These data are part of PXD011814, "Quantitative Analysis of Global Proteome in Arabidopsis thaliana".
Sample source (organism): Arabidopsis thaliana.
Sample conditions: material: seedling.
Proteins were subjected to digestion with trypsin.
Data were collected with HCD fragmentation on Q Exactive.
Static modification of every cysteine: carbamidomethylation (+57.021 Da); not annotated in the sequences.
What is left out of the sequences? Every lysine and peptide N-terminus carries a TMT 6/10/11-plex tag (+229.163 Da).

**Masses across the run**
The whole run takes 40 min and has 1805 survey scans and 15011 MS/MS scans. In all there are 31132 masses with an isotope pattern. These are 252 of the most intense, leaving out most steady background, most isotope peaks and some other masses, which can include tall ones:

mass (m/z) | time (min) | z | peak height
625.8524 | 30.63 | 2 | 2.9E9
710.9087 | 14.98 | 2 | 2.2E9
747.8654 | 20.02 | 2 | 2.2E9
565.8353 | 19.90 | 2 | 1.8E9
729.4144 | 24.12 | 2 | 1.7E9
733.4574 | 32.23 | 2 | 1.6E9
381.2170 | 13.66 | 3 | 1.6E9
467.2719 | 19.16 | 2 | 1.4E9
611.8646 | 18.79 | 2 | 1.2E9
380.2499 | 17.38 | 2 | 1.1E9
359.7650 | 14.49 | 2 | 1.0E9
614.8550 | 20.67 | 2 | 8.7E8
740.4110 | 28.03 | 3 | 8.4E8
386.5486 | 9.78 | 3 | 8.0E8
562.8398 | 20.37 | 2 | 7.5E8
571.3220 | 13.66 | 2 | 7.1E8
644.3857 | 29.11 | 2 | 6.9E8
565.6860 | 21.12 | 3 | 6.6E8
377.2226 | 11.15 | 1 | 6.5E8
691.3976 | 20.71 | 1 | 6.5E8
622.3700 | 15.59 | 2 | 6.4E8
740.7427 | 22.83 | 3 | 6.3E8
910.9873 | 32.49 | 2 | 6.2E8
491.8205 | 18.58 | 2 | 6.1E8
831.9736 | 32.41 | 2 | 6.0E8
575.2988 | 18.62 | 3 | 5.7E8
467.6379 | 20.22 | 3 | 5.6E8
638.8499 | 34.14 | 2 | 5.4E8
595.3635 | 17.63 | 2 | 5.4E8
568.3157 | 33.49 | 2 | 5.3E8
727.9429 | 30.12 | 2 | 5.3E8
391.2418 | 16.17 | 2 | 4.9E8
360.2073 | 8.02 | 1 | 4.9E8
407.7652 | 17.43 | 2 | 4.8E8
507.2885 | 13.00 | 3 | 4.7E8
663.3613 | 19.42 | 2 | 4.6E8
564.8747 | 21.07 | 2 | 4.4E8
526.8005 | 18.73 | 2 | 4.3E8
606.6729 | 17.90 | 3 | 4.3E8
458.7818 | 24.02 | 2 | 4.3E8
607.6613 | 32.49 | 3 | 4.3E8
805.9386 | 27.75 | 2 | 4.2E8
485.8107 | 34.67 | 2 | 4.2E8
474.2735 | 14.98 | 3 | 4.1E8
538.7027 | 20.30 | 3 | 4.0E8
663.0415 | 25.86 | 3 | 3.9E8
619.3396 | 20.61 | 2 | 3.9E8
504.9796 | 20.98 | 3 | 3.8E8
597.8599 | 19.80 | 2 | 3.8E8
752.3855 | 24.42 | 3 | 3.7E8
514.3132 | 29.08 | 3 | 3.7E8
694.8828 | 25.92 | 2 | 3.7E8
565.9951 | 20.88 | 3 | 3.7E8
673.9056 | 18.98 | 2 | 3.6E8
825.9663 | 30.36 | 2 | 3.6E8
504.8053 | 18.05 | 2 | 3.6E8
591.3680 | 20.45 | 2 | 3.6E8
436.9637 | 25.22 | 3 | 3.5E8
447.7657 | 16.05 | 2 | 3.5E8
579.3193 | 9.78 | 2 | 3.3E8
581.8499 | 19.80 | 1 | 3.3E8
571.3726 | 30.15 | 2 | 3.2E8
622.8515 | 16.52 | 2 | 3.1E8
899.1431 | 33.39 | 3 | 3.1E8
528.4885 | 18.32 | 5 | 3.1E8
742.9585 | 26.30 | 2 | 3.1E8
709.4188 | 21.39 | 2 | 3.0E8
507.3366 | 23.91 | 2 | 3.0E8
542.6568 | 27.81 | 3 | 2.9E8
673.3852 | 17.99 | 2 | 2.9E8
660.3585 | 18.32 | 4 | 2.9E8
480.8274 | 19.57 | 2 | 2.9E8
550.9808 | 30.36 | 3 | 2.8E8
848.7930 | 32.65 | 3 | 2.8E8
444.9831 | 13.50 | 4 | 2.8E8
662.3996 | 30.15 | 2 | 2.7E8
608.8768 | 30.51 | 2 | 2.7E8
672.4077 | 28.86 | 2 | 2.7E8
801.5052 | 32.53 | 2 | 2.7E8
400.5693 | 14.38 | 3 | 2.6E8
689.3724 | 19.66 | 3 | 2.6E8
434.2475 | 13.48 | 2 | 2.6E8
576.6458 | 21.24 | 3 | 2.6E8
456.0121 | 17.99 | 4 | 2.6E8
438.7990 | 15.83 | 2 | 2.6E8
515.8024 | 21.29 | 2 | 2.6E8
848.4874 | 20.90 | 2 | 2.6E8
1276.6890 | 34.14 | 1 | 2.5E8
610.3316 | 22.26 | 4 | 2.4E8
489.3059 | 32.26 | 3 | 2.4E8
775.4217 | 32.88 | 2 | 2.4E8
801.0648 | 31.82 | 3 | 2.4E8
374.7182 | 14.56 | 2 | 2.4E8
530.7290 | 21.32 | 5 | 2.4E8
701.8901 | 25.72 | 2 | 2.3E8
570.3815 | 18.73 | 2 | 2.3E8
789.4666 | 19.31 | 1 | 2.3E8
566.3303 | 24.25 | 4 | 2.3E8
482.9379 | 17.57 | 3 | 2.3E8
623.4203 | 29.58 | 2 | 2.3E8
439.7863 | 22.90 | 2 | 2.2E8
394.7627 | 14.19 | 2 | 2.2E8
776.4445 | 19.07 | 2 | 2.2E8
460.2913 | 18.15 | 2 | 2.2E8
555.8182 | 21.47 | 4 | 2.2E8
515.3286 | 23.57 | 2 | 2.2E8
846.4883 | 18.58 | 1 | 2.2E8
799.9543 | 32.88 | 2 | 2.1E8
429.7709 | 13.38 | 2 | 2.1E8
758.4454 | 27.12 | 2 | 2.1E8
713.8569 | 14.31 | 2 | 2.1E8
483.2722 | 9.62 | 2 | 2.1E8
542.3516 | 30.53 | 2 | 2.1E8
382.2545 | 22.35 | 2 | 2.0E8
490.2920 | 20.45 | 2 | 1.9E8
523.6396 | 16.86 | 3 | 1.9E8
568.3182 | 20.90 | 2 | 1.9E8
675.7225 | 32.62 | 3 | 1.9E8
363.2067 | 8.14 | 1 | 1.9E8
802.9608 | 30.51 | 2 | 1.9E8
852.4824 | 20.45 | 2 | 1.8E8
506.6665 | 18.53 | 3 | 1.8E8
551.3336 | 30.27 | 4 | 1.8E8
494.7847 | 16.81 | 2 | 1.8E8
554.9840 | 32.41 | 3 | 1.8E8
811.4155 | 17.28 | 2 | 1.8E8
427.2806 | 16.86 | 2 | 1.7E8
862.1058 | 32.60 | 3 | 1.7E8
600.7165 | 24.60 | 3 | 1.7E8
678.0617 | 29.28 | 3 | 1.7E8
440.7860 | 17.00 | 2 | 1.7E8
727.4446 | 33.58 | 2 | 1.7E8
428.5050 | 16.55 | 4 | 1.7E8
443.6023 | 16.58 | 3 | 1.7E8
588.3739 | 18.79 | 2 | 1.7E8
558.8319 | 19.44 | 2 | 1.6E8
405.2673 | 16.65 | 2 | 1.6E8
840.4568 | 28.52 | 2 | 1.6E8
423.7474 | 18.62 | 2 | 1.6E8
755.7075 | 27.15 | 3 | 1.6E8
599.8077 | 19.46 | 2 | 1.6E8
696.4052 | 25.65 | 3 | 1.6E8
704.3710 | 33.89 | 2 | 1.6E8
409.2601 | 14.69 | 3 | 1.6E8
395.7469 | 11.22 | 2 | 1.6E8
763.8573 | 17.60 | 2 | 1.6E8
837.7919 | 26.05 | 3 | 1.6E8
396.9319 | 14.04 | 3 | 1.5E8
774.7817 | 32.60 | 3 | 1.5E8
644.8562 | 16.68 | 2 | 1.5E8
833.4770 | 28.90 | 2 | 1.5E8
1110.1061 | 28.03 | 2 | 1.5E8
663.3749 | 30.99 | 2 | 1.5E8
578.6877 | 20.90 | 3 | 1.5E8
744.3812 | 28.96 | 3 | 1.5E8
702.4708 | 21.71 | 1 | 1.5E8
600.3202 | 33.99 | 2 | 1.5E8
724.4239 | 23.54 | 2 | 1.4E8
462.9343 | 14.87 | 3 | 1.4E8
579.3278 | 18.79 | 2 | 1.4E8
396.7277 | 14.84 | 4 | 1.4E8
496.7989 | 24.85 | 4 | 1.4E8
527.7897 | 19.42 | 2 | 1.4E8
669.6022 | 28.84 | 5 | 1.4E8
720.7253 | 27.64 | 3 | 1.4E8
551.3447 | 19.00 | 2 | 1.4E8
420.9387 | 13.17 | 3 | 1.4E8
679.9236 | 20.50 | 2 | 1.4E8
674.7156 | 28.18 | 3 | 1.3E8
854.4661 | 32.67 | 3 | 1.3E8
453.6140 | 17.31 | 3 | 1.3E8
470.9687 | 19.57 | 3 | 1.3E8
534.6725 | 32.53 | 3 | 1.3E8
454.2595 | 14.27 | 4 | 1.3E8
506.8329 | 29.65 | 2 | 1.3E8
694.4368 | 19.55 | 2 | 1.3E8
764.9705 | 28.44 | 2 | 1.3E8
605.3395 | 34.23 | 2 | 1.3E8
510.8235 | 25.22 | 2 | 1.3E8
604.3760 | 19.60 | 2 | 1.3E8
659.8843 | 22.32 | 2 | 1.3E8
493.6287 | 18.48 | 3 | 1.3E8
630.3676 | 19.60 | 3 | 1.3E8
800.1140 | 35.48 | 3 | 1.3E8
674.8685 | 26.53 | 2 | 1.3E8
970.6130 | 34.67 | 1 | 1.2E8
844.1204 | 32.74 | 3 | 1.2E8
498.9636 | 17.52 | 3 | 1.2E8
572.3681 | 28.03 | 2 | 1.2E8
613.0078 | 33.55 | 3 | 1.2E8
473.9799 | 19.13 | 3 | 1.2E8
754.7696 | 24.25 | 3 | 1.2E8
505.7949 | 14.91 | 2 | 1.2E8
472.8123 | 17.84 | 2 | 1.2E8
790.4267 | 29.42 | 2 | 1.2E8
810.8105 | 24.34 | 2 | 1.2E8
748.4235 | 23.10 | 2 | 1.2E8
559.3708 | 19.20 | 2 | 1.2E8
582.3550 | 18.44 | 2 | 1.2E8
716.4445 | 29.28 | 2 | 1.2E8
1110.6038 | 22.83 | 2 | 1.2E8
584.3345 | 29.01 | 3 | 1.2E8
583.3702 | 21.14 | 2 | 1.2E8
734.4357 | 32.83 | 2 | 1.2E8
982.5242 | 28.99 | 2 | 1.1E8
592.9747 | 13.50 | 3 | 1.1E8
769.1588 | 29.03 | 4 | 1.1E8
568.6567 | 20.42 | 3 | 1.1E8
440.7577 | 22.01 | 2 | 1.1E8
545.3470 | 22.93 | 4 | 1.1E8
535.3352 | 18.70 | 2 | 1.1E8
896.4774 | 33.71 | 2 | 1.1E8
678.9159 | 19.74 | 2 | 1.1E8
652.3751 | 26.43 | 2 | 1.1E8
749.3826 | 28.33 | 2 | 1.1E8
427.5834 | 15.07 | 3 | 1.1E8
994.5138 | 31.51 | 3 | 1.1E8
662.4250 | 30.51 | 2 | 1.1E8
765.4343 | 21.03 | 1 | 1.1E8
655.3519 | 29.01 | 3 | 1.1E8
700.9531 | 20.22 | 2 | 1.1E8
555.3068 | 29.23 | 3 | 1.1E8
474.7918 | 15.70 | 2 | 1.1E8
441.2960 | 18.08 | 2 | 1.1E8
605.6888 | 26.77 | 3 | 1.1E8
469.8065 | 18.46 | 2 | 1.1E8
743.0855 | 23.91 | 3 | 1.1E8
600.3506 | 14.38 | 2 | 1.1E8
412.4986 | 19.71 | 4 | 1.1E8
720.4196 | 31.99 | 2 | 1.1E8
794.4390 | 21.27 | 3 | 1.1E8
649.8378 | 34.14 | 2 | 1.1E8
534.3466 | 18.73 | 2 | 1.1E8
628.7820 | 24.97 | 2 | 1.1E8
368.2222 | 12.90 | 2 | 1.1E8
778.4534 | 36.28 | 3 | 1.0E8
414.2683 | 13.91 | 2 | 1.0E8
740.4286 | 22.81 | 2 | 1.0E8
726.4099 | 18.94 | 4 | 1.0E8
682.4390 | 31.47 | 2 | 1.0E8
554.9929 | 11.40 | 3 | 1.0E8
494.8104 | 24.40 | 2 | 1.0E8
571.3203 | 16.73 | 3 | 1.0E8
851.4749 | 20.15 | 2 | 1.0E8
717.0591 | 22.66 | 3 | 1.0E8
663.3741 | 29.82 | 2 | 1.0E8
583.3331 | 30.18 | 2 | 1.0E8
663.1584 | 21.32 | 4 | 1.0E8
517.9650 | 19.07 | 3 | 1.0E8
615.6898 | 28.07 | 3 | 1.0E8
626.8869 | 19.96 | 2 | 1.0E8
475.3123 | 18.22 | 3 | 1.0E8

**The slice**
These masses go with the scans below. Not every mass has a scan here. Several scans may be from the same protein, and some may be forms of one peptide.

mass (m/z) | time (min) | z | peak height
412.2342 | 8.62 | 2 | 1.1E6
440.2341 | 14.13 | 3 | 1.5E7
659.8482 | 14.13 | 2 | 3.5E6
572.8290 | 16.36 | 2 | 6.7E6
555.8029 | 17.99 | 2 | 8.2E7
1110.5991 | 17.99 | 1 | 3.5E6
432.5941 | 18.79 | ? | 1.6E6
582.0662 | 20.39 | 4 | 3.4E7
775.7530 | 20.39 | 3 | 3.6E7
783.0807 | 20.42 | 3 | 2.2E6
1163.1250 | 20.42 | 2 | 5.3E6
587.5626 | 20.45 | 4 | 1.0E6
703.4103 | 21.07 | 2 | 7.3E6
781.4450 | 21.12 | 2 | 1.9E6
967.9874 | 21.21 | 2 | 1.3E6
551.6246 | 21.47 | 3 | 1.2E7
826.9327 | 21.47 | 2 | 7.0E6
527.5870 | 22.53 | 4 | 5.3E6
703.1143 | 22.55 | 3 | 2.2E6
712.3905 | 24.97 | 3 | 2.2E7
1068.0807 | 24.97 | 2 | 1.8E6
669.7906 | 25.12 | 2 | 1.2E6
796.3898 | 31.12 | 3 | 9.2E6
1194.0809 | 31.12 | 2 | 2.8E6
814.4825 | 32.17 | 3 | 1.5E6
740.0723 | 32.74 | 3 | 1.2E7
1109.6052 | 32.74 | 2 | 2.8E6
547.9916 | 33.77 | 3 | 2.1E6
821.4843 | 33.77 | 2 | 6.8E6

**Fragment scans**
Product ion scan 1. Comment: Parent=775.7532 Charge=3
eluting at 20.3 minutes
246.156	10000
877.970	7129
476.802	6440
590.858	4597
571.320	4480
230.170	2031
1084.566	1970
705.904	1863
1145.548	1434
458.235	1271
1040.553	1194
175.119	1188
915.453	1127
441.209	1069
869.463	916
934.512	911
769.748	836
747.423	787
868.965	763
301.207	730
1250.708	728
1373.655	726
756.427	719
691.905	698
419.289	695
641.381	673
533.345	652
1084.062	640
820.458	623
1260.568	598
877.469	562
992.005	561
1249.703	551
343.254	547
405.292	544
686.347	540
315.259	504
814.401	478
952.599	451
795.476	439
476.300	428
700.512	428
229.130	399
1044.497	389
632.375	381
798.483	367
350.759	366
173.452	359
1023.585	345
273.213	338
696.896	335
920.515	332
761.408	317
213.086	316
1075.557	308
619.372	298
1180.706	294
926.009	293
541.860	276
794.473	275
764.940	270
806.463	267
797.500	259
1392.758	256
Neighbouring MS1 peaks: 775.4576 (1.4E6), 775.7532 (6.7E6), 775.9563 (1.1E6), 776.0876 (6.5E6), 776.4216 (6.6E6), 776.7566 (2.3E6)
Assignments: {"175.119": "y1", "246.156": "y2", "458.235": "y4", "571.320": "y5", "686.347": "y6", "814.401": "y7", "915.453": "y8", "1044.497": "y9", "1145.548": "y10", "1260.568": "y11", "1373.655": "y12", "992.005": "y15(2+)", "343.254": "b1", "700.512": "b2", "350.759": "b2(2+)", "419.289": "b3(2+)", "952.599": "b4", "476.802": "b4(2+)", "533.345": "b5(2+)", "1180.706": "b6", "590.858": "b6(2+)", "641.381": "b7(2+)", "705.904": "b8(2+)", "756.427": "b9(2+)", "820.458": "b10(2+)", "877.970": "b11(2+)", "934.512": "b12(2+)", "1040.553": "b14(2+)", "229.130": "y2-NH3", "441.209": "y4-NH3", "632.375": "b7-H2O(2+)", "696.896": "b8-H2O(2+)", "747.423": "b9-H2O(2+)", "868.965": "b11-H2O(2+)", "869.463": "b11-NH3(2+)", "315.259": "a1", "769.748": "prec-H2O(3+)", "213.086": "int(PD)", "230.170": "whole tag"}
Proposed peptides:
  IKHDIDTETQDIPDAR (confidence 99%)

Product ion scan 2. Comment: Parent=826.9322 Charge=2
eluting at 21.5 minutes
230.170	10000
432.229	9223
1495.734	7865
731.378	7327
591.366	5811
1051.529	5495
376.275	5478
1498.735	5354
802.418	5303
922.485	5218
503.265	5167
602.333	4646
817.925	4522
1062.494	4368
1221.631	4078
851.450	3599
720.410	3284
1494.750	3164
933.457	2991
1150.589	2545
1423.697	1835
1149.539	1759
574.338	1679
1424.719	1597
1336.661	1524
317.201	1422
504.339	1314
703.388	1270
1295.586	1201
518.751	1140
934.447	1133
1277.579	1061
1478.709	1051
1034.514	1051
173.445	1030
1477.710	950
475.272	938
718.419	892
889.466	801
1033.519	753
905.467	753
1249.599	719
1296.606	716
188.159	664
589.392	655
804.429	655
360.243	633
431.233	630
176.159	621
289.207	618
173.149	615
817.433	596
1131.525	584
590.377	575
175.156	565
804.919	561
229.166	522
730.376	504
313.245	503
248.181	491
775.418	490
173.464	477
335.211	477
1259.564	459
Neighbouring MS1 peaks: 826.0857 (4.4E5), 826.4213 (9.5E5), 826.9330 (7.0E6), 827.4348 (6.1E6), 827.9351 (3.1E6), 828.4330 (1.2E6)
Assignments: {"376.275": "y1", "504.339": "y2", "591.366": "y3", "720.410": "y4", "851.450": "y5", "922.485": "y6", "1051.529": "y7", "1150.589": "y8", "1221.631": "y9", "1336.661": "y10", "317.201": "b1", "432.229": "b2", "503.265": "b3", "602.333": "b4", "731.378": "b5", "802.418": "b6", "933.457": "b7", "1062.494": "b8", "1149.539": "b9", "1277.579": "b10", "574.338": "y3-NH3", "703.388": "y4-NH3", "905.467": "y6-NH3", "1033.519": "y7-H2O", "1034.514": "y7-NH3", "1131.525": "b9-H2O", "1259.564": "b10-H2O", "289.207": "a1", "475.272": "a3", "1249.599": "a10", "817.925": "prec-H2O(2+)", "230.170": "whole tag"}
Proposed peptides:
  SDAVEAMESQK (confidence 99%)

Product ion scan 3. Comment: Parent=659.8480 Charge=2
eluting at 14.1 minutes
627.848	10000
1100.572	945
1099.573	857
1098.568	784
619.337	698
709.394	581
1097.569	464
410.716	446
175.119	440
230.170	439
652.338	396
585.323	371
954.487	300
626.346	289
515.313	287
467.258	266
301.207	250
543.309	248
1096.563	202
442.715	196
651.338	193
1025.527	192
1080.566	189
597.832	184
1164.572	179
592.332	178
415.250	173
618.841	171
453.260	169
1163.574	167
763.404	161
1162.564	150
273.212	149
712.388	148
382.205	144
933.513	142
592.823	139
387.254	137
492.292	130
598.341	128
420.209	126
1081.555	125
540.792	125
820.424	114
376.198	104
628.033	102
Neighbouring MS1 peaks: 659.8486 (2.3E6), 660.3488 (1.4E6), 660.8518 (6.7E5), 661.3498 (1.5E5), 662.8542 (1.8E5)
Assignments: {"175.119": "y1", "492.292": "y4", "301.207": "b1", "415.250": "b2", "543.309": "b3", "442.715": "b6(2+)", "712.388": "y6-CH4SO", "954.487": "y8-CH4SO", "626.346": "b4-CH4SO", "763.404": "b5-CH4SO", "820.424": "b6-CH4SO", "933.513": "b7-CH4SO", "273.212": "a1", "387.254": "a2", "515.313": "a3", "627.848": "prec-CH4SO(2+)", "651.338": "prec-NH3(2+)", "230.170": "whole tag"}
Proposed peptides:
  ANQM[Oxidation]HGLFR (confidence 90%)

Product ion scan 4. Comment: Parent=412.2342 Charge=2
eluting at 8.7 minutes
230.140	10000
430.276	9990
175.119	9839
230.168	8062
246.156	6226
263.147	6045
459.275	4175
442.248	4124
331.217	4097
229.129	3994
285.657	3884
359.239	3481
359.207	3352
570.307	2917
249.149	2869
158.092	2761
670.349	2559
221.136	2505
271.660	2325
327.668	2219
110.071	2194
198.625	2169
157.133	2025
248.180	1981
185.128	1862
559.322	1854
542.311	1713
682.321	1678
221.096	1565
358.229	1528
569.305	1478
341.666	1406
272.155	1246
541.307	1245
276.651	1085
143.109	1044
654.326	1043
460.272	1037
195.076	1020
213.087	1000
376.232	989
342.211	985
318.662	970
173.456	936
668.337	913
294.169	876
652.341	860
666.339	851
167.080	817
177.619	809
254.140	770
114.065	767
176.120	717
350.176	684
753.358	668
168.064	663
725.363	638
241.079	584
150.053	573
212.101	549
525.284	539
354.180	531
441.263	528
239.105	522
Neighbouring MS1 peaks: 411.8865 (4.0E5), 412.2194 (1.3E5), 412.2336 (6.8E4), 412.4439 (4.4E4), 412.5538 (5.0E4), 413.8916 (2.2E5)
Assignments: none made
Proposed peptides: no confident match

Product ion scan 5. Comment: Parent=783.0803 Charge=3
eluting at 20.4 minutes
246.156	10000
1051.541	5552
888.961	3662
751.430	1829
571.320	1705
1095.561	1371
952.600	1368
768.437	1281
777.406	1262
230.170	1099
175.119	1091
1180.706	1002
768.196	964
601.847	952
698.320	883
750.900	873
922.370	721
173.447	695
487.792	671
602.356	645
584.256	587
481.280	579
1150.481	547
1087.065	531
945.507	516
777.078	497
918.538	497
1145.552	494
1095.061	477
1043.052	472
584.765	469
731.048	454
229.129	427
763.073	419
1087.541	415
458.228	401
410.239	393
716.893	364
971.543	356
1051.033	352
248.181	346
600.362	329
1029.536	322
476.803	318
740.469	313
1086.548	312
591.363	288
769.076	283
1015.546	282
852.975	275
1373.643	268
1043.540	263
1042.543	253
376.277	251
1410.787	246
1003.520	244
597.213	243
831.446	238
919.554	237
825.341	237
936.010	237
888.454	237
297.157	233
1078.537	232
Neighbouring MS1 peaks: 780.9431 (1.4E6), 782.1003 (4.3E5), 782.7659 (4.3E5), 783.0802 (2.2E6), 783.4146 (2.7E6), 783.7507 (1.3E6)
Compared with scan 1, the neutral mass is about 21.98 Da heavier. Recurring here: that scan's b4, b4(2+), b6, y1, y2 and y5. Moved by the same mass, divided by the ion's charge: that scan's b8(2+) to 716.893, b10(2+) to 831.446, b11(2+) to 888.961, b12(2+) to 945.507, b14(2+) to 1051.541.
Assignments: {"175.119": "y1", "246.156": "y2", "571.320": "y5", "698.320": "y12(2+)", "952.600": "b4", "476.803": "b4(2+)", "1180.706": "b6", "716.893": "b8(2+)", "831.446": "b10(2+)", "888.961": "b11(2+)", "945.507": "b12(2+)", "1051.541": "b14(2+)", "1087.065": "b15(2+)", "229.129": "y2-NH3", "1042.543": "b14-H2O(2+)", "1078.537": "b15-NH3(2+)", "777.078": "prec-H2O(3+)", "777.406": "prec-NH3(3+)", "230.170": "whole tag", "1043.052": "b14-H2O(2+) M+1"}
Proposed peptides:
  IKHDIDTETQDIPDAR and a sodium ion in place of a proton (+21.982 Da), position not fixed by the fragments (confidence 90%)

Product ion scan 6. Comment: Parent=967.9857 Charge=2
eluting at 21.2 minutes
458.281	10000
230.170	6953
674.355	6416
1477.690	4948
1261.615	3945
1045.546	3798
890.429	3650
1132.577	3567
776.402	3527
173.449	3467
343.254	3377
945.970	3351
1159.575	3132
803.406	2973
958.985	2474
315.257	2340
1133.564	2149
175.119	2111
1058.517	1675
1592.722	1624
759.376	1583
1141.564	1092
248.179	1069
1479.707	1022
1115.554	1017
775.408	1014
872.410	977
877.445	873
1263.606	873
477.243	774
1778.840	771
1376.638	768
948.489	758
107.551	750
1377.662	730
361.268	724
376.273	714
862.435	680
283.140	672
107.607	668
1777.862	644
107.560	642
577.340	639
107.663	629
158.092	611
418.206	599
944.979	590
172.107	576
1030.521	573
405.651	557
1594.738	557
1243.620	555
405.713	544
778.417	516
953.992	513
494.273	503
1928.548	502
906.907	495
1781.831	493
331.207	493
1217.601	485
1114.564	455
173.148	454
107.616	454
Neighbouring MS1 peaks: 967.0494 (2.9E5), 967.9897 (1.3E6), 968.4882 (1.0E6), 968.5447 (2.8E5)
Assignments: {"175.119": "y1", "331.207": "y3", "494.273": "y4", "776.402": "y7", "877.445": "y8", "948.489": "y9", "1045.546": "y10", "1132.577": "y11", "1261.615": "y12", "1376.638": "y13", "1477.690": "y14", "1592.722": "y15", "343.254": "b1", "458.281": "b2", "674.355": "b4", "803.406": "b5", "890.429": "b6", "1058.517": "b8", "1159.575": "b9", "158.092": "y1-NH3", "477.243": "y4-NH3", "759.376": "y7-NH3", "1114.564": "y11-H2O", "1115.554": "y11-NH3", "1243.620": "y12-H2O", "872.410": "b6-H2O", "1141.564": "b9-H2O", "315.257": "a1", "775.408": "a5", "862.435": "a6", "1030.521": "a8", "958.985": "prec-H2O(2+)", "283.140": "int(PGQ)", "230.170": "whole tag"}
Proposed peptides:
  LN[Deamidated]TDESPATPGQYGVR (confidence 99%)

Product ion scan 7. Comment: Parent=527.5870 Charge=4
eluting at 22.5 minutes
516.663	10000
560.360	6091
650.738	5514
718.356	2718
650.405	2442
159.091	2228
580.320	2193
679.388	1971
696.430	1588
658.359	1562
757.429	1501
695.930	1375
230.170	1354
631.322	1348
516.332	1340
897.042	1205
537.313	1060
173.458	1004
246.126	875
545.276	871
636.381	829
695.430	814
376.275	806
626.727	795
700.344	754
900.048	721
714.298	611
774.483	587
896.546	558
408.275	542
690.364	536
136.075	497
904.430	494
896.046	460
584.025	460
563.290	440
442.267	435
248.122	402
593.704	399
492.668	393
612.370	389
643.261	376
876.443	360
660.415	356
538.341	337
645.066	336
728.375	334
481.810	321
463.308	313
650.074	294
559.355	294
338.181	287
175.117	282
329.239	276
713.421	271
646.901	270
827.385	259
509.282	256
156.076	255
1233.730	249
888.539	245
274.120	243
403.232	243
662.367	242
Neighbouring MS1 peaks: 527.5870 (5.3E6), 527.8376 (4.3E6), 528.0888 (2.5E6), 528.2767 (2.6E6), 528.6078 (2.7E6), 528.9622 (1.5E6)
Assignments: {"376.275": "y1", "463.308": "y2", "560.360": "y3", "646.901": "y7(2+)", "593.704": "y9(3+)", "329.239": "b1", "408.275": "b3(2+)", "481.810": "b4(2+)", "774.483": "b7(2+)", "516.663": "b7(3+)", "658.359": "y4-NH3", "230.170": "whole tag"}
Proposed peptides:
  VKEFLKDPSK (confidence 99%)

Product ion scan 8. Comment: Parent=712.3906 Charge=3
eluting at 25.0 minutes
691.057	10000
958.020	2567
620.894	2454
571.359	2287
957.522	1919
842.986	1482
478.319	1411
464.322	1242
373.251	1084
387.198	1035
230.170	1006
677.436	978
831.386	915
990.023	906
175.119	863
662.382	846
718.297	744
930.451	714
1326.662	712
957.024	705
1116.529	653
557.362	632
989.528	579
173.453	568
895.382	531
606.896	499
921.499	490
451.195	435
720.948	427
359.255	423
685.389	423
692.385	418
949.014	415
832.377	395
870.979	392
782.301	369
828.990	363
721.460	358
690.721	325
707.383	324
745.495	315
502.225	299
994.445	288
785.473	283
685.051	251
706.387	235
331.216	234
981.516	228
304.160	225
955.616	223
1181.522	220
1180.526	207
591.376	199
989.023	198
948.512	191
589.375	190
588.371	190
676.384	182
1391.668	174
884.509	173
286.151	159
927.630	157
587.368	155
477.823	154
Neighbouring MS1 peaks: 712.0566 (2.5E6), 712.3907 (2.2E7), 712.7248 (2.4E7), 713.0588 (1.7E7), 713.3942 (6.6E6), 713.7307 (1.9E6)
Assignments: {"175.119": "y1", "304.160": "y2", "451.195": "y3", "782.301": "y6", "895.382": "y7", "994.445": "y8", "1180.526": "y9", "331.216": "b1", "745.495": "b3", "373.251": "b3(2+)", "478.319": "b5(2+)", "571.359": "b6(2+)", "620.894": "b7(2+)", "677.436": "b8(2+)", "720.948": "b9(2+)", "785.473": "b10(2+)", "842.986": "b11(2+)", "286.151": "y2-H2O", "387.198": "y3-CH4SO", "502.225": "y4-CH4SO", "718.297": "y6-CH4SO", "831.386": "y7-CH4SO", "930.451": "y8-CH4SO", "1116.529": "y9-CH4SO", "1326.662": "y11-CH4SO", "691.057": "prec-CH4SO(3+)", "706.387": "prec-H2O(3+)", "230.170": "whole tag", "1181.522": "y9 M+1"}
Proposed peptides:
  TGKPIWVISEDM[Oxidation]ER (confidence 99%)

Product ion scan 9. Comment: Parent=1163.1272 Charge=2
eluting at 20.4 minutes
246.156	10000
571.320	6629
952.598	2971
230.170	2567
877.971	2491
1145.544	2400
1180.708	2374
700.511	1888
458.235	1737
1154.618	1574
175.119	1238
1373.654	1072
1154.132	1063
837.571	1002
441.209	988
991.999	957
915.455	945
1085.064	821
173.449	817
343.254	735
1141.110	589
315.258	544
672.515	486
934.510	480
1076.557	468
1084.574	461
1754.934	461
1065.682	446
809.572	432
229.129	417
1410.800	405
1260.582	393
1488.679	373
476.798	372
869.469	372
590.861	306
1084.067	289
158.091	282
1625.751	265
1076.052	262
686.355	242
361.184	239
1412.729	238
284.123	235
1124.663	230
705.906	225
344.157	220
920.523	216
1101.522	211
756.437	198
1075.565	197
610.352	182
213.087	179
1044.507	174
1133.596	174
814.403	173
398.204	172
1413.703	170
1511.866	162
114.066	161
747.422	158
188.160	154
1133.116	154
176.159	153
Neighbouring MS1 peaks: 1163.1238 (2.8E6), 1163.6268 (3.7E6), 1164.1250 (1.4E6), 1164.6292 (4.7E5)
Same neutral mass as scan 1, at another charge and at about the same time. Shared peaks include scan 1's y4, y5, y7, y8, y10, y11, y12 and y15(2+).
Assignments: {"175.119": "y1", "246.156": "y2", "361.184": "y3", "458.235": "y4", "571.320": "y5", "814.403": "y7", "915.455": "y8", "1145.544": "y10", "1260.582": "y11", "1373.654": "y12", "1488.679": "y13", "1625.751": "y14", "991.999": "y15(2+)", "343.254": "b1", "700.511": "b2", "837.571": "b3", "952.598": "b4", "1065.682": "b5", "1180.708": "b6", "1410.800": "b8", "705.906": "b8(2+)", "1754.934": "b11", "877.971": "b11(2+)", "934.510": "b12(2+)", "158.091": "y1-NH3", "229.129": "y2-NH3", "344.157": "y3-NH3", "441.209": "y4-NH3", "747.422": "b9-H2O(2+)", "315.258": "a1", "672.515": "a2", "809.572": "a3", "1154.132": "prec-H2O(2+)", "1154.618": "prec-NH3(2+)", "213.087": "int(PD)", "284.123": "int(PDA)", "610.352": "int(KHD)", "230.170": "whole tag"}
Proposed peptides:
  IKHDIDTETQDIPDAR (confidence 99%)

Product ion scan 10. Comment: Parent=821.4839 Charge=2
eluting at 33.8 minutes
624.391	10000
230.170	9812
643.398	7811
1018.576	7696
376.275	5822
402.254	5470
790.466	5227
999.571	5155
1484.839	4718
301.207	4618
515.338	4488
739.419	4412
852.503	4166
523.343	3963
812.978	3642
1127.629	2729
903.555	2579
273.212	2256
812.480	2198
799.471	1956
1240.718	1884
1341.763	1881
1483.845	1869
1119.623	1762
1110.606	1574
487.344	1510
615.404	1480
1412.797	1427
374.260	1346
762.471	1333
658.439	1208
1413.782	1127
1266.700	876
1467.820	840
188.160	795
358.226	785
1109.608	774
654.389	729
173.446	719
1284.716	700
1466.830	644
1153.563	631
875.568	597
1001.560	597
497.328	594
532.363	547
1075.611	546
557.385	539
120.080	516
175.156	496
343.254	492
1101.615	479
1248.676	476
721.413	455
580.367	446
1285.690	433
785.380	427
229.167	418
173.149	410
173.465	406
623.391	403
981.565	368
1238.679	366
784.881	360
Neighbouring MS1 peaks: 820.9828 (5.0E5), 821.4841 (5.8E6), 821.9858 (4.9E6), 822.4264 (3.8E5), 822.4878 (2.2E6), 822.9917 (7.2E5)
Assignments: {"376.275": "y1", "523.343": "y2", "624.391": "y3", "739.419": "y4", "852.503": "y5", "999.571": "y6", "1127.629": "y7", "1240.718": "y8", "1341.763": "y9", "301.207": "b1", "402.254": "b2", "515.338": "b3", "643.398": "b4", "790.466": "b5", "903.555": "b6", "1018.576": "b7", "1119.623": "b8", "1266.700": "b9", "721.413": "y4-H2O", "981.565": "y6-H2O", "1110.606": "y7-NH3", "497.328": "b3-H2O", "1101.615": "b8-H2O", "1248.676": "b9-H2O", "273.212": "a1", "374.260": "a2", "487.344": "a3", "615.404": "a4", "762.471": "a5", "812.480": "prec-H2O(2+)", "812.978": "prec-NH3(2+)", "120.080": "Imm-F", "230.170": "whole tag"}
Proposed peptides:
  ATLQFLDTFK (confidence 99%)

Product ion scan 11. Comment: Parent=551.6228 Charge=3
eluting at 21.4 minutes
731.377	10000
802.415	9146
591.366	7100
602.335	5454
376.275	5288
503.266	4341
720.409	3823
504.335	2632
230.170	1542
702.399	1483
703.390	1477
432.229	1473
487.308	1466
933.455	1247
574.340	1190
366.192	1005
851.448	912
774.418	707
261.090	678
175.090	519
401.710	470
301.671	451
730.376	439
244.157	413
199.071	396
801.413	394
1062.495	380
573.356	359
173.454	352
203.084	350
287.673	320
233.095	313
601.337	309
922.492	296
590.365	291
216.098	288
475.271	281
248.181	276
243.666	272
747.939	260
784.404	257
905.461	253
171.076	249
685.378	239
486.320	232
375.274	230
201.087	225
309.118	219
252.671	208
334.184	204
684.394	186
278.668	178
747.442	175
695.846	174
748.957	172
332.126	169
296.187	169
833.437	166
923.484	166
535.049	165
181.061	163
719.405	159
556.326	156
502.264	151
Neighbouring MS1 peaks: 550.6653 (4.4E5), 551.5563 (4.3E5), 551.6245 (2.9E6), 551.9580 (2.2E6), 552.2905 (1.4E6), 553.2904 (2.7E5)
Same neutral mass as scan 2, at another charge and at about the same time. Recurring here: scan 2's b7, b8, y1, y2, y3, y4, y5 and y6.
Assignments: {"376.275": "y1", "504.335": "y2", "252.671": "y2(2+)", "591.366": "y3", "296.187": "y3(2+)", "720.409": "y4", "851.448": "y5", "922.492": "y6", "432.229": "b2", "503.266": "b3", "602.335": "b4", "731.377": "b5", "802.415": "b6", "933.455": "b7", "1062.495": "b8", "486.320": "y2-H2O", "487.308": "y2-NH3", "244.157": "y2-NH3(2+)", "573.356": "y3-H2O", "574.340": "y3-NH3", "287.673": "y3-NH3(2+)", "702.399": "y4-H2O", "833.437": "y5-H2O", "905.461": "y6-NH3", "784.404": "b6-H2O", "475.271": "a3", "774.418": "a6", "175.090": "int(AM-CO)", "201.087": "int(EA)", "203.084": "int(AM)", "216.098": "int(SQ)", "233.095": "int(ME-CO)", "261.090": "int(ME)", "332.126": "int(EAM)", "230.170": "whole tag"}
Proposed peptides:
  SDAVEAMESQK (confidence 99%)

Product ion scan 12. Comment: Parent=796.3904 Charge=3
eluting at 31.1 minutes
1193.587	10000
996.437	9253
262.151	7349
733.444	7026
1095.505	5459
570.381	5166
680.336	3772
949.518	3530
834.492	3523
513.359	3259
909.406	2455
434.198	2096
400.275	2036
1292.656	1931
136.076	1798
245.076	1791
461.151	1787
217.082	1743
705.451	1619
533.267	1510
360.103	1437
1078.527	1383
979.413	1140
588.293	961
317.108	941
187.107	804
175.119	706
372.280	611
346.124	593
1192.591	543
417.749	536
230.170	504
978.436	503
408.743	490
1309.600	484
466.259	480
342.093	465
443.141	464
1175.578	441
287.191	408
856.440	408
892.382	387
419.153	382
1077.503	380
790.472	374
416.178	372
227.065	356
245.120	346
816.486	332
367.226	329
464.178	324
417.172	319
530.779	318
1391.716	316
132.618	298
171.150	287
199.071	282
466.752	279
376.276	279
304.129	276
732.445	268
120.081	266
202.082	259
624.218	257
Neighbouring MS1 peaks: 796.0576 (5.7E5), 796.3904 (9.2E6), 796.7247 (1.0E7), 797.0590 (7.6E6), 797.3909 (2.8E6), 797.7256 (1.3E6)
Assignments: {"175.119": "y1", "262.151": "y2", "434.198": "y4", "533.267": "y5", "680.336": "y6", "909.406": "y8", "996.437": "y9", "1095.505": "y10", "1309.600": "y12", "287.191": "b1", "400.275": "b2", "513.359": "b3", "570.381": "b4", "733.444": "b5", "834.492": "b6", "949.518": "b7", "1193.587": "b9", "1292.656": "b10", "1391.716": "b11", "417.172": "y4-NH3", "892.382": "y8-NH3", "978.436": "y9-H2O", "979.413": "y9-NH3", "1077.503": "y10-H2O", "816.486": "b6-H2O", "1175.578": "b9-H2O", "372.280": "a2", "705.451": "a5", "187.107": "int(VS)", "199.071": "int(TD-H2O)", "202.082": "int(SN)", "217.082": "int(TD)", "227.065": "int(DE-H2O)", "245.076": "int(DE)", "317.108": "int(SND)", "342.093": "int(DED-H2O)", "346.124": "int(TDE)", "360.103": "int(DED)", "416.178": "int(VSND)", "461.151": "int(TDED)", "464.178": "int(SNDF)", "120.081": "Imm-F", "136.076": "Imm-Y", "230.170": "whole tag"}
Proposed peptides:
  GILGYTDEDVVSNDFVGDSR (confidence 99%)

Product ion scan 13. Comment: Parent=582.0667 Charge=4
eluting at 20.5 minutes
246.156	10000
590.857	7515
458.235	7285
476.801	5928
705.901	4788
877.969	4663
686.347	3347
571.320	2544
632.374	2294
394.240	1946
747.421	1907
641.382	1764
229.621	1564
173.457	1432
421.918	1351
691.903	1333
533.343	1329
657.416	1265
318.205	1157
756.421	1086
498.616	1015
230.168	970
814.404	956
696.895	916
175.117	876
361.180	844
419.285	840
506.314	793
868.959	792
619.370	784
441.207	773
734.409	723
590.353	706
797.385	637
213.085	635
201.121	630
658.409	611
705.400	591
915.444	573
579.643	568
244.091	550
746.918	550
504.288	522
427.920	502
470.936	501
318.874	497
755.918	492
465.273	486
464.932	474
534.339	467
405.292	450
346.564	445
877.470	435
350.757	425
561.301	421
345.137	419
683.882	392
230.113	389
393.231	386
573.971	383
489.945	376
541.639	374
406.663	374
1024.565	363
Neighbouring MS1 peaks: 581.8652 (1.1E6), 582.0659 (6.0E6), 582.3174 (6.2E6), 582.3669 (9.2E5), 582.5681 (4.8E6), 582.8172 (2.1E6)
The same neutral mass as scan 1, in a different charge state and at about the same time. Shared peaks include that scan's b11(2+), y1, y2, y4, y5, y6, y7 and y8.
Assignments: {"175.117": "y1", "246.156": "y2", "361.180": "y3", "458.235": "y4", "229.621": "y4(2+)", "571.320": "y5", "686.347": "y6", "814.404": "y7", "915.444": "y8", "350.757": "b2(2+)", "419.285": "b3(2+)", "476.801": "b4(2+)", "318.205": "b4(3+)", "533.343": "b5(2+)", "590.857": "b6(2+)", "394.240": "b6(3+)", "641.382": "b7(2+)", "427.920": "b7(3+)", "705.901": "b8(2+)", "470.936": "b8(3+)", "756.421": "b9(2+)", "877.969": "b11(2+)", "441.207": "y4-NH3", "797.385": "y7-NH3", "632.374": "b7-H2O(2+)", "696.895": "b8-H2O(2+)", "747.421": "b9-H2O(2+)", "868.959": "b11-H2O(2+)", "213.085": "int(PD)", "230.113": "int(TQ)", "244.091": "int(QD)", "345.137": "int(TQD)", "230.168": "whole tag"}
Proposed peptides:
  IKHDIDTETQDIPDAR (confidence 99%)

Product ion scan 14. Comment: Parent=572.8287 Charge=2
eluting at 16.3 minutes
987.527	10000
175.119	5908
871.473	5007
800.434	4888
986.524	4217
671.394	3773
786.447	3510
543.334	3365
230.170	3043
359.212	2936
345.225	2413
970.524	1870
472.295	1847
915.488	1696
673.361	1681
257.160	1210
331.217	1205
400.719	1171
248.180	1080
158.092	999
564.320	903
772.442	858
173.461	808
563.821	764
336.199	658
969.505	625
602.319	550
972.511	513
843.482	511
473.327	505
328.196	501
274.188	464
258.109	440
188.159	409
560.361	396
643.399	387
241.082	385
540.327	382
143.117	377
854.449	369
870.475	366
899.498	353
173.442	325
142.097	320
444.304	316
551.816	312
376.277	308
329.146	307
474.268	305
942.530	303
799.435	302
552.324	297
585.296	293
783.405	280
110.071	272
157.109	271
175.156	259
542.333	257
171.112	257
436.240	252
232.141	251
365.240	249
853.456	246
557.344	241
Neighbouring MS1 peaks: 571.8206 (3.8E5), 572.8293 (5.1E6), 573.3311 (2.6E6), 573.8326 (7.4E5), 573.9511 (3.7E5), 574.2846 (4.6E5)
Assignments: {"175.119": "y1", "274.188": "y2", "345.225": "y3", "474.268": "y4", "602.319": "y5", "673.361": "y6", "786.447": "y7", "359.212": "b1", "472.295": "b2", "543.334": "b3", "671.394": "b4", "800.434": "b5", "871.473": "b6", "157.109": "y1-H2O", "158.092": "y1-NH3", "257.160": "y2-NH3", "328.196": "y3-NH3", "585.296": "y5-NH3", "783.405": "b5-NH3", "853.456": "b6-H2O", "854.449": "b6-NH3", "331.217": "a1", "444.304": "a2", "643.399": "a4", "772.442": "a5", "843.482": "a6", "563.821": "prec-H2O(2+)", "564.320": "prec-NH3(2+)", "143.117": "int(AV-CO)", "171.112": "int(AV)", "258.109": "int(QE)", "329.146": "int(AQE)", "230.170": "whole tag"}
Proposed peptides:
  ELAQEAVR (confidence 99%)

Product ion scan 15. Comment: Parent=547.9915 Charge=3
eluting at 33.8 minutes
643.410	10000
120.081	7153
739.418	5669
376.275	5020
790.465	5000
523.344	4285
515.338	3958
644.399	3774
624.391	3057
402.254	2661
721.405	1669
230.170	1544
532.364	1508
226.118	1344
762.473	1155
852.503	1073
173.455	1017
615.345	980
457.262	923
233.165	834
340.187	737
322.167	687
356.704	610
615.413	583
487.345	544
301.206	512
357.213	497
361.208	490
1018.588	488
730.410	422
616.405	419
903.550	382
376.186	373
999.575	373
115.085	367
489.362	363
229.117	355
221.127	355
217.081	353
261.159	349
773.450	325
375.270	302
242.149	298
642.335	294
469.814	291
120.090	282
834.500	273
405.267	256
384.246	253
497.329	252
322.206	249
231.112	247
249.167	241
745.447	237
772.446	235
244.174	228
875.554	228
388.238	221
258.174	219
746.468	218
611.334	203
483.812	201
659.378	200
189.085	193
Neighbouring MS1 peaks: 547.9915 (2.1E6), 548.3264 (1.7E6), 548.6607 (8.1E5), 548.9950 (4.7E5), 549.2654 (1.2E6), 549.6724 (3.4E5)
Same neutral mass as scan 10, at another charge and at about the same time. The peaks in common include scan 10's b5, b6, y1, y2, y3, y4, y5 and y6.
Assignments: {"376.275": "y1", "523.344": "y2", "624.391": "y3", "739.418": "y4", "852.503": "y5", "999.575": "y6", "301.206": "b1", "402.254": "b2", "515.338": "b3", "790.465": "b5", "903.550": "b6", "721.405": "y4-H2O", "361.208": "y4-H2O(2+)", "384.246": "b2-H2O", "497.329": "b3-H2O", "487.345": "a3", "762.473": "a5", "875.554": "a6", "189.085": "int(DT-CO)", "217.081": "int(DT)", "229.117": "int(LD)", "233.165": "int(FL-CO)", "242.149": "int(LQ)", "261.159": "int(FL)", "376.186": "int(FLD)", "120.081": "Imm-F", "230.170": "whole tag"}
Proposed peptides:
  ATLQFLDTFK (confidence 99%)

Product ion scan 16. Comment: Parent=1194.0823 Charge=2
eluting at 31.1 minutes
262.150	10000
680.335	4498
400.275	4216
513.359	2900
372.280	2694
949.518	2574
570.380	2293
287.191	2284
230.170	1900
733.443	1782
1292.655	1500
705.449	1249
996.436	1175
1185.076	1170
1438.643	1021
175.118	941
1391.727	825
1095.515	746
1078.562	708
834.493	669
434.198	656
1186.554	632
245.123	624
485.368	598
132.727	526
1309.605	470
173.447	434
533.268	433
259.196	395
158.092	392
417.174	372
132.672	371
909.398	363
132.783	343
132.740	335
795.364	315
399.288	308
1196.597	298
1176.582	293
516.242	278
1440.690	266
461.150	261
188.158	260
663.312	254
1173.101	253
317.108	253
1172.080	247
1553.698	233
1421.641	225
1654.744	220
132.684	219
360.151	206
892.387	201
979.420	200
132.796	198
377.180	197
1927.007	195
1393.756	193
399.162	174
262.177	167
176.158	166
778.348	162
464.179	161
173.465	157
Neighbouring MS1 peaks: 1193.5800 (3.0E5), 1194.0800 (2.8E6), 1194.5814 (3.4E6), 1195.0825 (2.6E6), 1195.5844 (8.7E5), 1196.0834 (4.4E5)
Same neutral mass as scan 12, at another charge and at about the same time. Shared peaks include that scan's y2, y4, y5, y6, y8, y9, y10 and y12.
Assignments: {"175.118": "y1", "262.150": "y2", "377.180": "y3", "434.198": "y4", "533.268": "y5", "680.335": "y6", "795.364": "y7", "909.398": "y8", "996.436": "y9", "1095.515": "y10", "1309.605": "y12", "1438.643": "y13", "287.191": "b1", "400.275": "b2", "513.359": "b3", "570.380": "b4", "733.443": "b5", "834.493": "b6", "949.518": "b7", "1078.562": "b8", "1292.655": "b10", "1391.727": "b11", "158.092": "y1-NH3", "245.123": "y2-NH3", "360.151": "y3-NH3", "417.174": "y4-NH3", "516.242": "y5-NH3", "663.312": "y6-NH3", "892.387": "y8-NH3", "979.420": "y9-NH3", "259.196": "a1", "372.280": "a2", "485.368": "a3", "705.449": "a5", "1185.076": "prec-H2O(2+)", "317.108": "int(SND)", "461.150": "int(TDED)", "464.179": "int(SNDF)", "230.170": "whole tag"}
Proposed peptides:
  GILGYTDEDVVSNDFVGDSR (confidence 99%)

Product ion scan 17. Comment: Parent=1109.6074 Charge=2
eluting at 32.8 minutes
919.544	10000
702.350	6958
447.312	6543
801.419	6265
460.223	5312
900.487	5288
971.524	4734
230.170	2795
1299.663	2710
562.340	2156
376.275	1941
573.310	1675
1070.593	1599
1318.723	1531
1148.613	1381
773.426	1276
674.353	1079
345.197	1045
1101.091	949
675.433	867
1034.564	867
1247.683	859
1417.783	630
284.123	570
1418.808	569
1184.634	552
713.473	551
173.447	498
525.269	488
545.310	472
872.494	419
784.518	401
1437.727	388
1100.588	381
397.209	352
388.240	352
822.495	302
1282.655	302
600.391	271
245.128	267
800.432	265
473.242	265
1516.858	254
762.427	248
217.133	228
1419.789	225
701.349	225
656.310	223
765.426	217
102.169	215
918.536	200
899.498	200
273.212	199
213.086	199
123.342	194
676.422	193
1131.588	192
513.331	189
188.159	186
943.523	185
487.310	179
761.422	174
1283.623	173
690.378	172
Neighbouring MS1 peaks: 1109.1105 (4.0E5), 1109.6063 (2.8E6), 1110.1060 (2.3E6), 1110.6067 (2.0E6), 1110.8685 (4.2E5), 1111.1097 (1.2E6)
Assignments: {"376.275": "y1", "447.312": "y2", "562.340": "y3", "822.495": "y5", "919.544": "y6", "1034.564": "y7", "1148.613": "y8", "1247.683": "y9", "1318.723": "y10", "1417.783": "y11", "1516.858": "y12", "345.197": "b1", "460.223": "b2", "573.310": "b3", "702.350": "b4", "801.419": "b5", "900.487": "b6", "971.524": "b7", "1070.593": "b8", "1184.634": "b9", "1299.663": "b10", "1131.588": "y8-NH3", "545.310": "a3", "674.353": "a4", "773.426": "a5", "872.494": "a6", "943.523": "a7", "1101.091": "prec-NH3(2+)", "213.086": "int(DP)", "217.133": "int(PF-CO)", "245.128": "int(PF)", "473.242": "int(DPFI)", "230.170": "whole tag"}
Proposed peptides:
  DDIEVVAVNDPFIDAK (confidence 99%)

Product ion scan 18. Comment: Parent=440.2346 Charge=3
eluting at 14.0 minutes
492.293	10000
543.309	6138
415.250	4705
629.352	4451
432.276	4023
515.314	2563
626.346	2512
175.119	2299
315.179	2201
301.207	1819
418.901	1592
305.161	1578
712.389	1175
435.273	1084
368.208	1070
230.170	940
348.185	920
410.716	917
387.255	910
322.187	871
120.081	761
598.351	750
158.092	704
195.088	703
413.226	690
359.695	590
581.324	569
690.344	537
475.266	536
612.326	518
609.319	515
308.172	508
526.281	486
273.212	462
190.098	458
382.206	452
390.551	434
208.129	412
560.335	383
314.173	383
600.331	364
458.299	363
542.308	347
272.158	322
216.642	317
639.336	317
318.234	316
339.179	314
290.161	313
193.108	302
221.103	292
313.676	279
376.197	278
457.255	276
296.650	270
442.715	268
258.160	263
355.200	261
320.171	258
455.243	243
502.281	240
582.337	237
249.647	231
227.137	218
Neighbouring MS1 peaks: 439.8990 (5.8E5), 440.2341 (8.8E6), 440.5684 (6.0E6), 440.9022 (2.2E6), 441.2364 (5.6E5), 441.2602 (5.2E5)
Same neutral mass as scan 3, in a different charge state and at about the same time. The peaks in common include scan 3's b1, b2, b3, b6(2+), y1 and y4.
Assignments: {"175.119": "y1", "322.187": "y2", "435.273": "y3", "492.293": "y4", "629.352": "y5", "315.179": "y5(2+)", "301.207": "b1", "415.250": "b2", "543.309": "b3", "690.344": "b4", "442.715": "b6(2+)", "158.092": "y1-NH3", "305.161": "y2-NH3", "475.266": "y4-NH3", "612.326": "y5-NH3", "712.389": "y6-CH4SO", "526.281": "b3-NH3", "626.346": "b4-CH4SO", "273.212": "a1", "387.255": "a2", "515.314": "a3", "418.901": "prec-CH4SO(3+)", "195.088": "int(HG)", "308.172": "int(HGL)", "455.243": "int(HGLF)", "120.081": "Imm-F", "230.170": "whole tag"}
Proposed peptides:
  ANQM[Oxidation]HGLFR (confidence 99%)

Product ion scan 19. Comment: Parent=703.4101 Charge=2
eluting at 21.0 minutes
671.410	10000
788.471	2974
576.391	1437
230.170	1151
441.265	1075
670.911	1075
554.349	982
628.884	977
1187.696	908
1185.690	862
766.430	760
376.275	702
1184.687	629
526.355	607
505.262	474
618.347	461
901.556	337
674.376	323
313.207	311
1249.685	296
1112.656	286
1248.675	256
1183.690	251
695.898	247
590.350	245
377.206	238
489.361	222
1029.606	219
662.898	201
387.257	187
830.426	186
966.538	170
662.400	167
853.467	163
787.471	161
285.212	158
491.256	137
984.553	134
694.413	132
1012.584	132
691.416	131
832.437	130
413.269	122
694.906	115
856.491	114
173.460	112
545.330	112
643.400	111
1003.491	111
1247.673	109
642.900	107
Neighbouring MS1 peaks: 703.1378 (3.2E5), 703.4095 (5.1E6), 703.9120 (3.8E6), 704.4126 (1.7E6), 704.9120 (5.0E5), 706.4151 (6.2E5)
Assignments: {"376.275": "y1", "489.361": "y2", "576.391": "y3", "691.416": "y4", "788.471": "y5", "901.556": "y6", "1029.606": "y7", "377.206": "b1", "505.262": "b2", "618.347": "b3", "830.426": "b5", "1012.584": "y7-NH3", "441.265": "b2-CH4SO", "554.349": "b3-CH4SO", "766.430": "b5-CH4SO", "853.467": "b6-CH4SO", "966.538": "b7-CH4SO", "590.350": "a3", "671.410": "prec-CH4SO(2+)", "230.170": "whole tag"}
Proposed peptides:
  M[Oxidation]QIPDSLK (confidence 99%)

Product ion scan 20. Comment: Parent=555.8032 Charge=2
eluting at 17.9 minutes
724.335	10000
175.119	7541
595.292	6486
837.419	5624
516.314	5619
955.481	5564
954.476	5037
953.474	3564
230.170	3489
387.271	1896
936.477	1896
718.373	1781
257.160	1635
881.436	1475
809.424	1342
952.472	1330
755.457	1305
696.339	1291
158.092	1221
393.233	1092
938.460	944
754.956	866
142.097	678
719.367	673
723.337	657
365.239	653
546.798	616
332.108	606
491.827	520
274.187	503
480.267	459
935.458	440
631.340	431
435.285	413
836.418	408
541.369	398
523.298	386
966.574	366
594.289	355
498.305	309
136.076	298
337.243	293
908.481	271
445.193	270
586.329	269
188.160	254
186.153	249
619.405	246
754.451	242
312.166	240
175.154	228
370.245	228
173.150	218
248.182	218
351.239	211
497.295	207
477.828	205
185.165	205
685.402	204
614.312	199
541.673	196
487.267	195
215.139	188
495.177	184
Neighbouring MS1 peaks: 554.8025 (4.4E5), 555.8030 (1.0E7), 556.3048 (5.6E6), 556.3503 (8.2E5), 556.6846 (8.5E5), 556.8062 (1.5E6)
Assignments: {"175.119": "y1", "274.187": "y2", "387.271": "y3", "516.314": "y4", "631.340": "y5", "718.373": "y6", "393.233": "b1", "480.267": "b2", "595.292": "b3", "724.335": "b4", "837.419": "b5", "158.092": "y1-NH3", "257.160": "y2-NH3", "370.245": "y3-NH3", "498.305": "y4-H2O", "614.312": "y5-NH3", "365.239": "a1", "696.339": "a4", "809.424": "a5", "546.798": "prec-H2O(2+)", "332.108": "int(SDE)", "445.193": "int(SDEI)", "136.076": "Imm-Y", "230.170": "whole tag"}
Proposed peptides:
  YSDEIVR (confidence 99%)

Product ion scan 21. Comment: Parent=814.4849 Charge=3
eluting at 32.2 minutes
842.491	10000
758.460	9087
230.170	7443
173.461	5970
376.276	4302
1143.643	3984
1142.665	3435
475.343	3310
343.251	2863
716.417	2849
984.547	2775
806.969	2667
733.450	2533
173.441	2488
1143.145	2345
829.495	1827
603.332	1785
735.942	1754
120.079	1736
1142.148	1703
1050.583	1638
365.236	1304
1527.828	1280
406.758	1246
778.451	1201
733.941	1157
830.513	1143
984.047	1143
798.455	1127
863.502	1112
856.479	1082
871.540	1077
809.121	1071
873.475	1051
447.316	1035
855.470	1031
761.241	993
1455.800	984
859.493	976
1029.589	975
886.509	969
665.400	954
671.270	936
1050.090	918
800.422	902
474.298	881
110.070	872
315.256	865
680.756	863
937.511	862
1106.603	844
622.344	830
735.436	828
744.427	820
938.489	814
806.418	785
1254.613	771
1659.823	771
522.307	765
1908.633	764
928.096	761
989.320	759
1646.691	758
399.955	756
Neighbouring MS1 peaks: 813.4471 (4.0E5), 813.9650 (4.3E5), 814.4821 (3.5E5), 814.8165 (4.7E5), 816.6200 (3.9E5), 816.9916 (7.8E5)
Assignments: {"376.276": "y1", "475.343": "y2", "758.460": "y5", "873.475": "y6", "665.400": "y8(2+)", "778.451": "y10(2+)", "806.969": "y11(2+)", "863.502": "y12(2+)", "1050.090": "y15(2+)", "343.251": "b1", "474.298": "b2", "603.332": "b3", "716.417": "b4", "829.495": "b5", "886.509": "b6", "735.436": "b9(2+)", "842.491": "b11(2+)", "984.047": "b14(2+)", "855.470": "y6-H2O", "798.455": "y11-NH3(2+)", "315.256": "a1", "230.170": "whole tag", "856.479": "y6-H2O M+1", "1050.583": "y15(2+) M+1"}
Proposed peptides:
  LMELLGPEKVDPADVK (confidence 99%)

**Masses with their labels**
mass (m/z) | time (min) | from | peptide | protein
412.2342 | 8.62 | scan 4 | unknown | -
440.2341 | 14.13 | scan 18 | ANQM[Oxidation]HGLFR | RPL6
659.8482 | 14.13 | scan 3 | ANQM[Oxidation]HGLFR | RPL6
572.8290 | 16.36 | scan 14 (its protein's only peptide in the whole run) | ELAQEAVR | hypothetical protein (A0A7G2EV96) (rests on one peptide)
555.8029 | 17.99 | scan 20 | YSDEIVR | RPL6
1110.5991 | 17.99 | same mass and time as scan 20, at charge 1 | YSDEIVR | RPL6
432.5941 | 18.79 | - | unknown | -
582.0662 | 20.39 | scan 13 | IKHDIDTETQDIPDAR | At2g21870
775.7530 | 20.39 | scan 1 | IKHDIDTETQDIPDAR | At2g21870
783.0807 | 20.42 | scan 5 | IKHDIDTETQDIPDAR and a sodium ion in place of a proton (+21.982 Da), position not fixed by the fragments | At2g21870
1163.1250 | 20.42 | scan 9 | IKHDIDTETQDIPDAR | At2g21870
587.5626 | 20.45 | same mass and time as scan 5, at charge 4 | IKHDIDTETQDIPDAR + a sodium ion in place of a proton (+21.982 Da) (site open) | At2g21870
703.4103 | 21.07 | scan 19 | M[Oxidation]QIPDSLK | RPL6
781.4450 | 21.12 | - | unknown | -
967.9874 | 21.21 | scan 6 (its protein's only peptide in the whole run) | LN[Deamidated]TDESPATPGQYGVR | At1g03680 (rests on one peptide)
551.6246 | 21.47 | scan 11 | SDAVEAMESQK | At2g21870
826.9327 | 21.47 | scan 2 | SDAVEAMESQK | At2g21870
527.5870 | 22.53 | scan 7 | VKEFLKDPSK | RPP0C
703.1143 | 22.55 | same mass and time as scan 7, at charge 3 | VKEFLKDPSK | RPP0C
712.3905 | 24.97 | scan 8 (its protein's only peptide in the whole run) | TGKPIWVISEDM[Oxidation]ER | clpP1 (rests on one peptide)
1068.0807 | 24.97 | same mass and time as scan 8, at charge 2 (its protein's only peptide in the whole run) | TGKPIWVISEDM[Oxidation]ER | clpP1 (rests on one peptide)
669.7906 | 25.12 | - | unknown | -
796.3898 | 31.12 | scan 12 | GILGYTDEDVVSNDFVGDSR | GAPCP1
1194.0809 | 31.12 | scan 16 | GILGYTDEDVVSNDFVGDSR | GAPCP1
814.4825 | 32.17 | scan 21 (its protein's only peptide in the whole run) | LMELLGPEKVDPADVK | EGY1 (rests on one peptide)
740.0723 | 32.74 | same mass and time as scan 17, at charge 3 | DDIEVVAVNDPFIDAK | GAPCP1 (or a close relative)
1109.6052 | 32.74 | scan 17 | DDIEVVAVNDPFIDAK | GAPCP1 (or a close relative)
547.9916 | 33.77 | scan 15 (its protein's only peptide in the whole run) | ATLQFLDTFK | CCT6A (rests on one peptide)
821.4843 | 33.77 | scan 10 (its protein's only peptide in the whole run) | ATLQFLDTFK | CCT6A (rests on one peptide)

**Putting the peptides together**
- Scans 1, 2, 5, 9, 11 and 13: 2 peptides of Probable ATP synthase 24 kDa subunit, mitochondrial (At2g21870, Q9SJ12). These scans cover residues 103-118 and 208-218 of its 240 residues.
- Scans 3, 18, 19 and 20: 3 peptides of Large ribosomal subunit protein uL6c (RPL6, O23049). These scans cover residues 104-112, 158-165 and 207-213 of its 223 residues.
- Scans 12, 16 and 17: 2 peptides of Glyceraldehyde-3-phosphate dehydrogenase GAPCP1, chloroplastic (GAPCP1, Q9SAJ6). These scans cover residues 109-124 and 356-375 of its 422 residues. 1 of the peptides could also come from a close relative.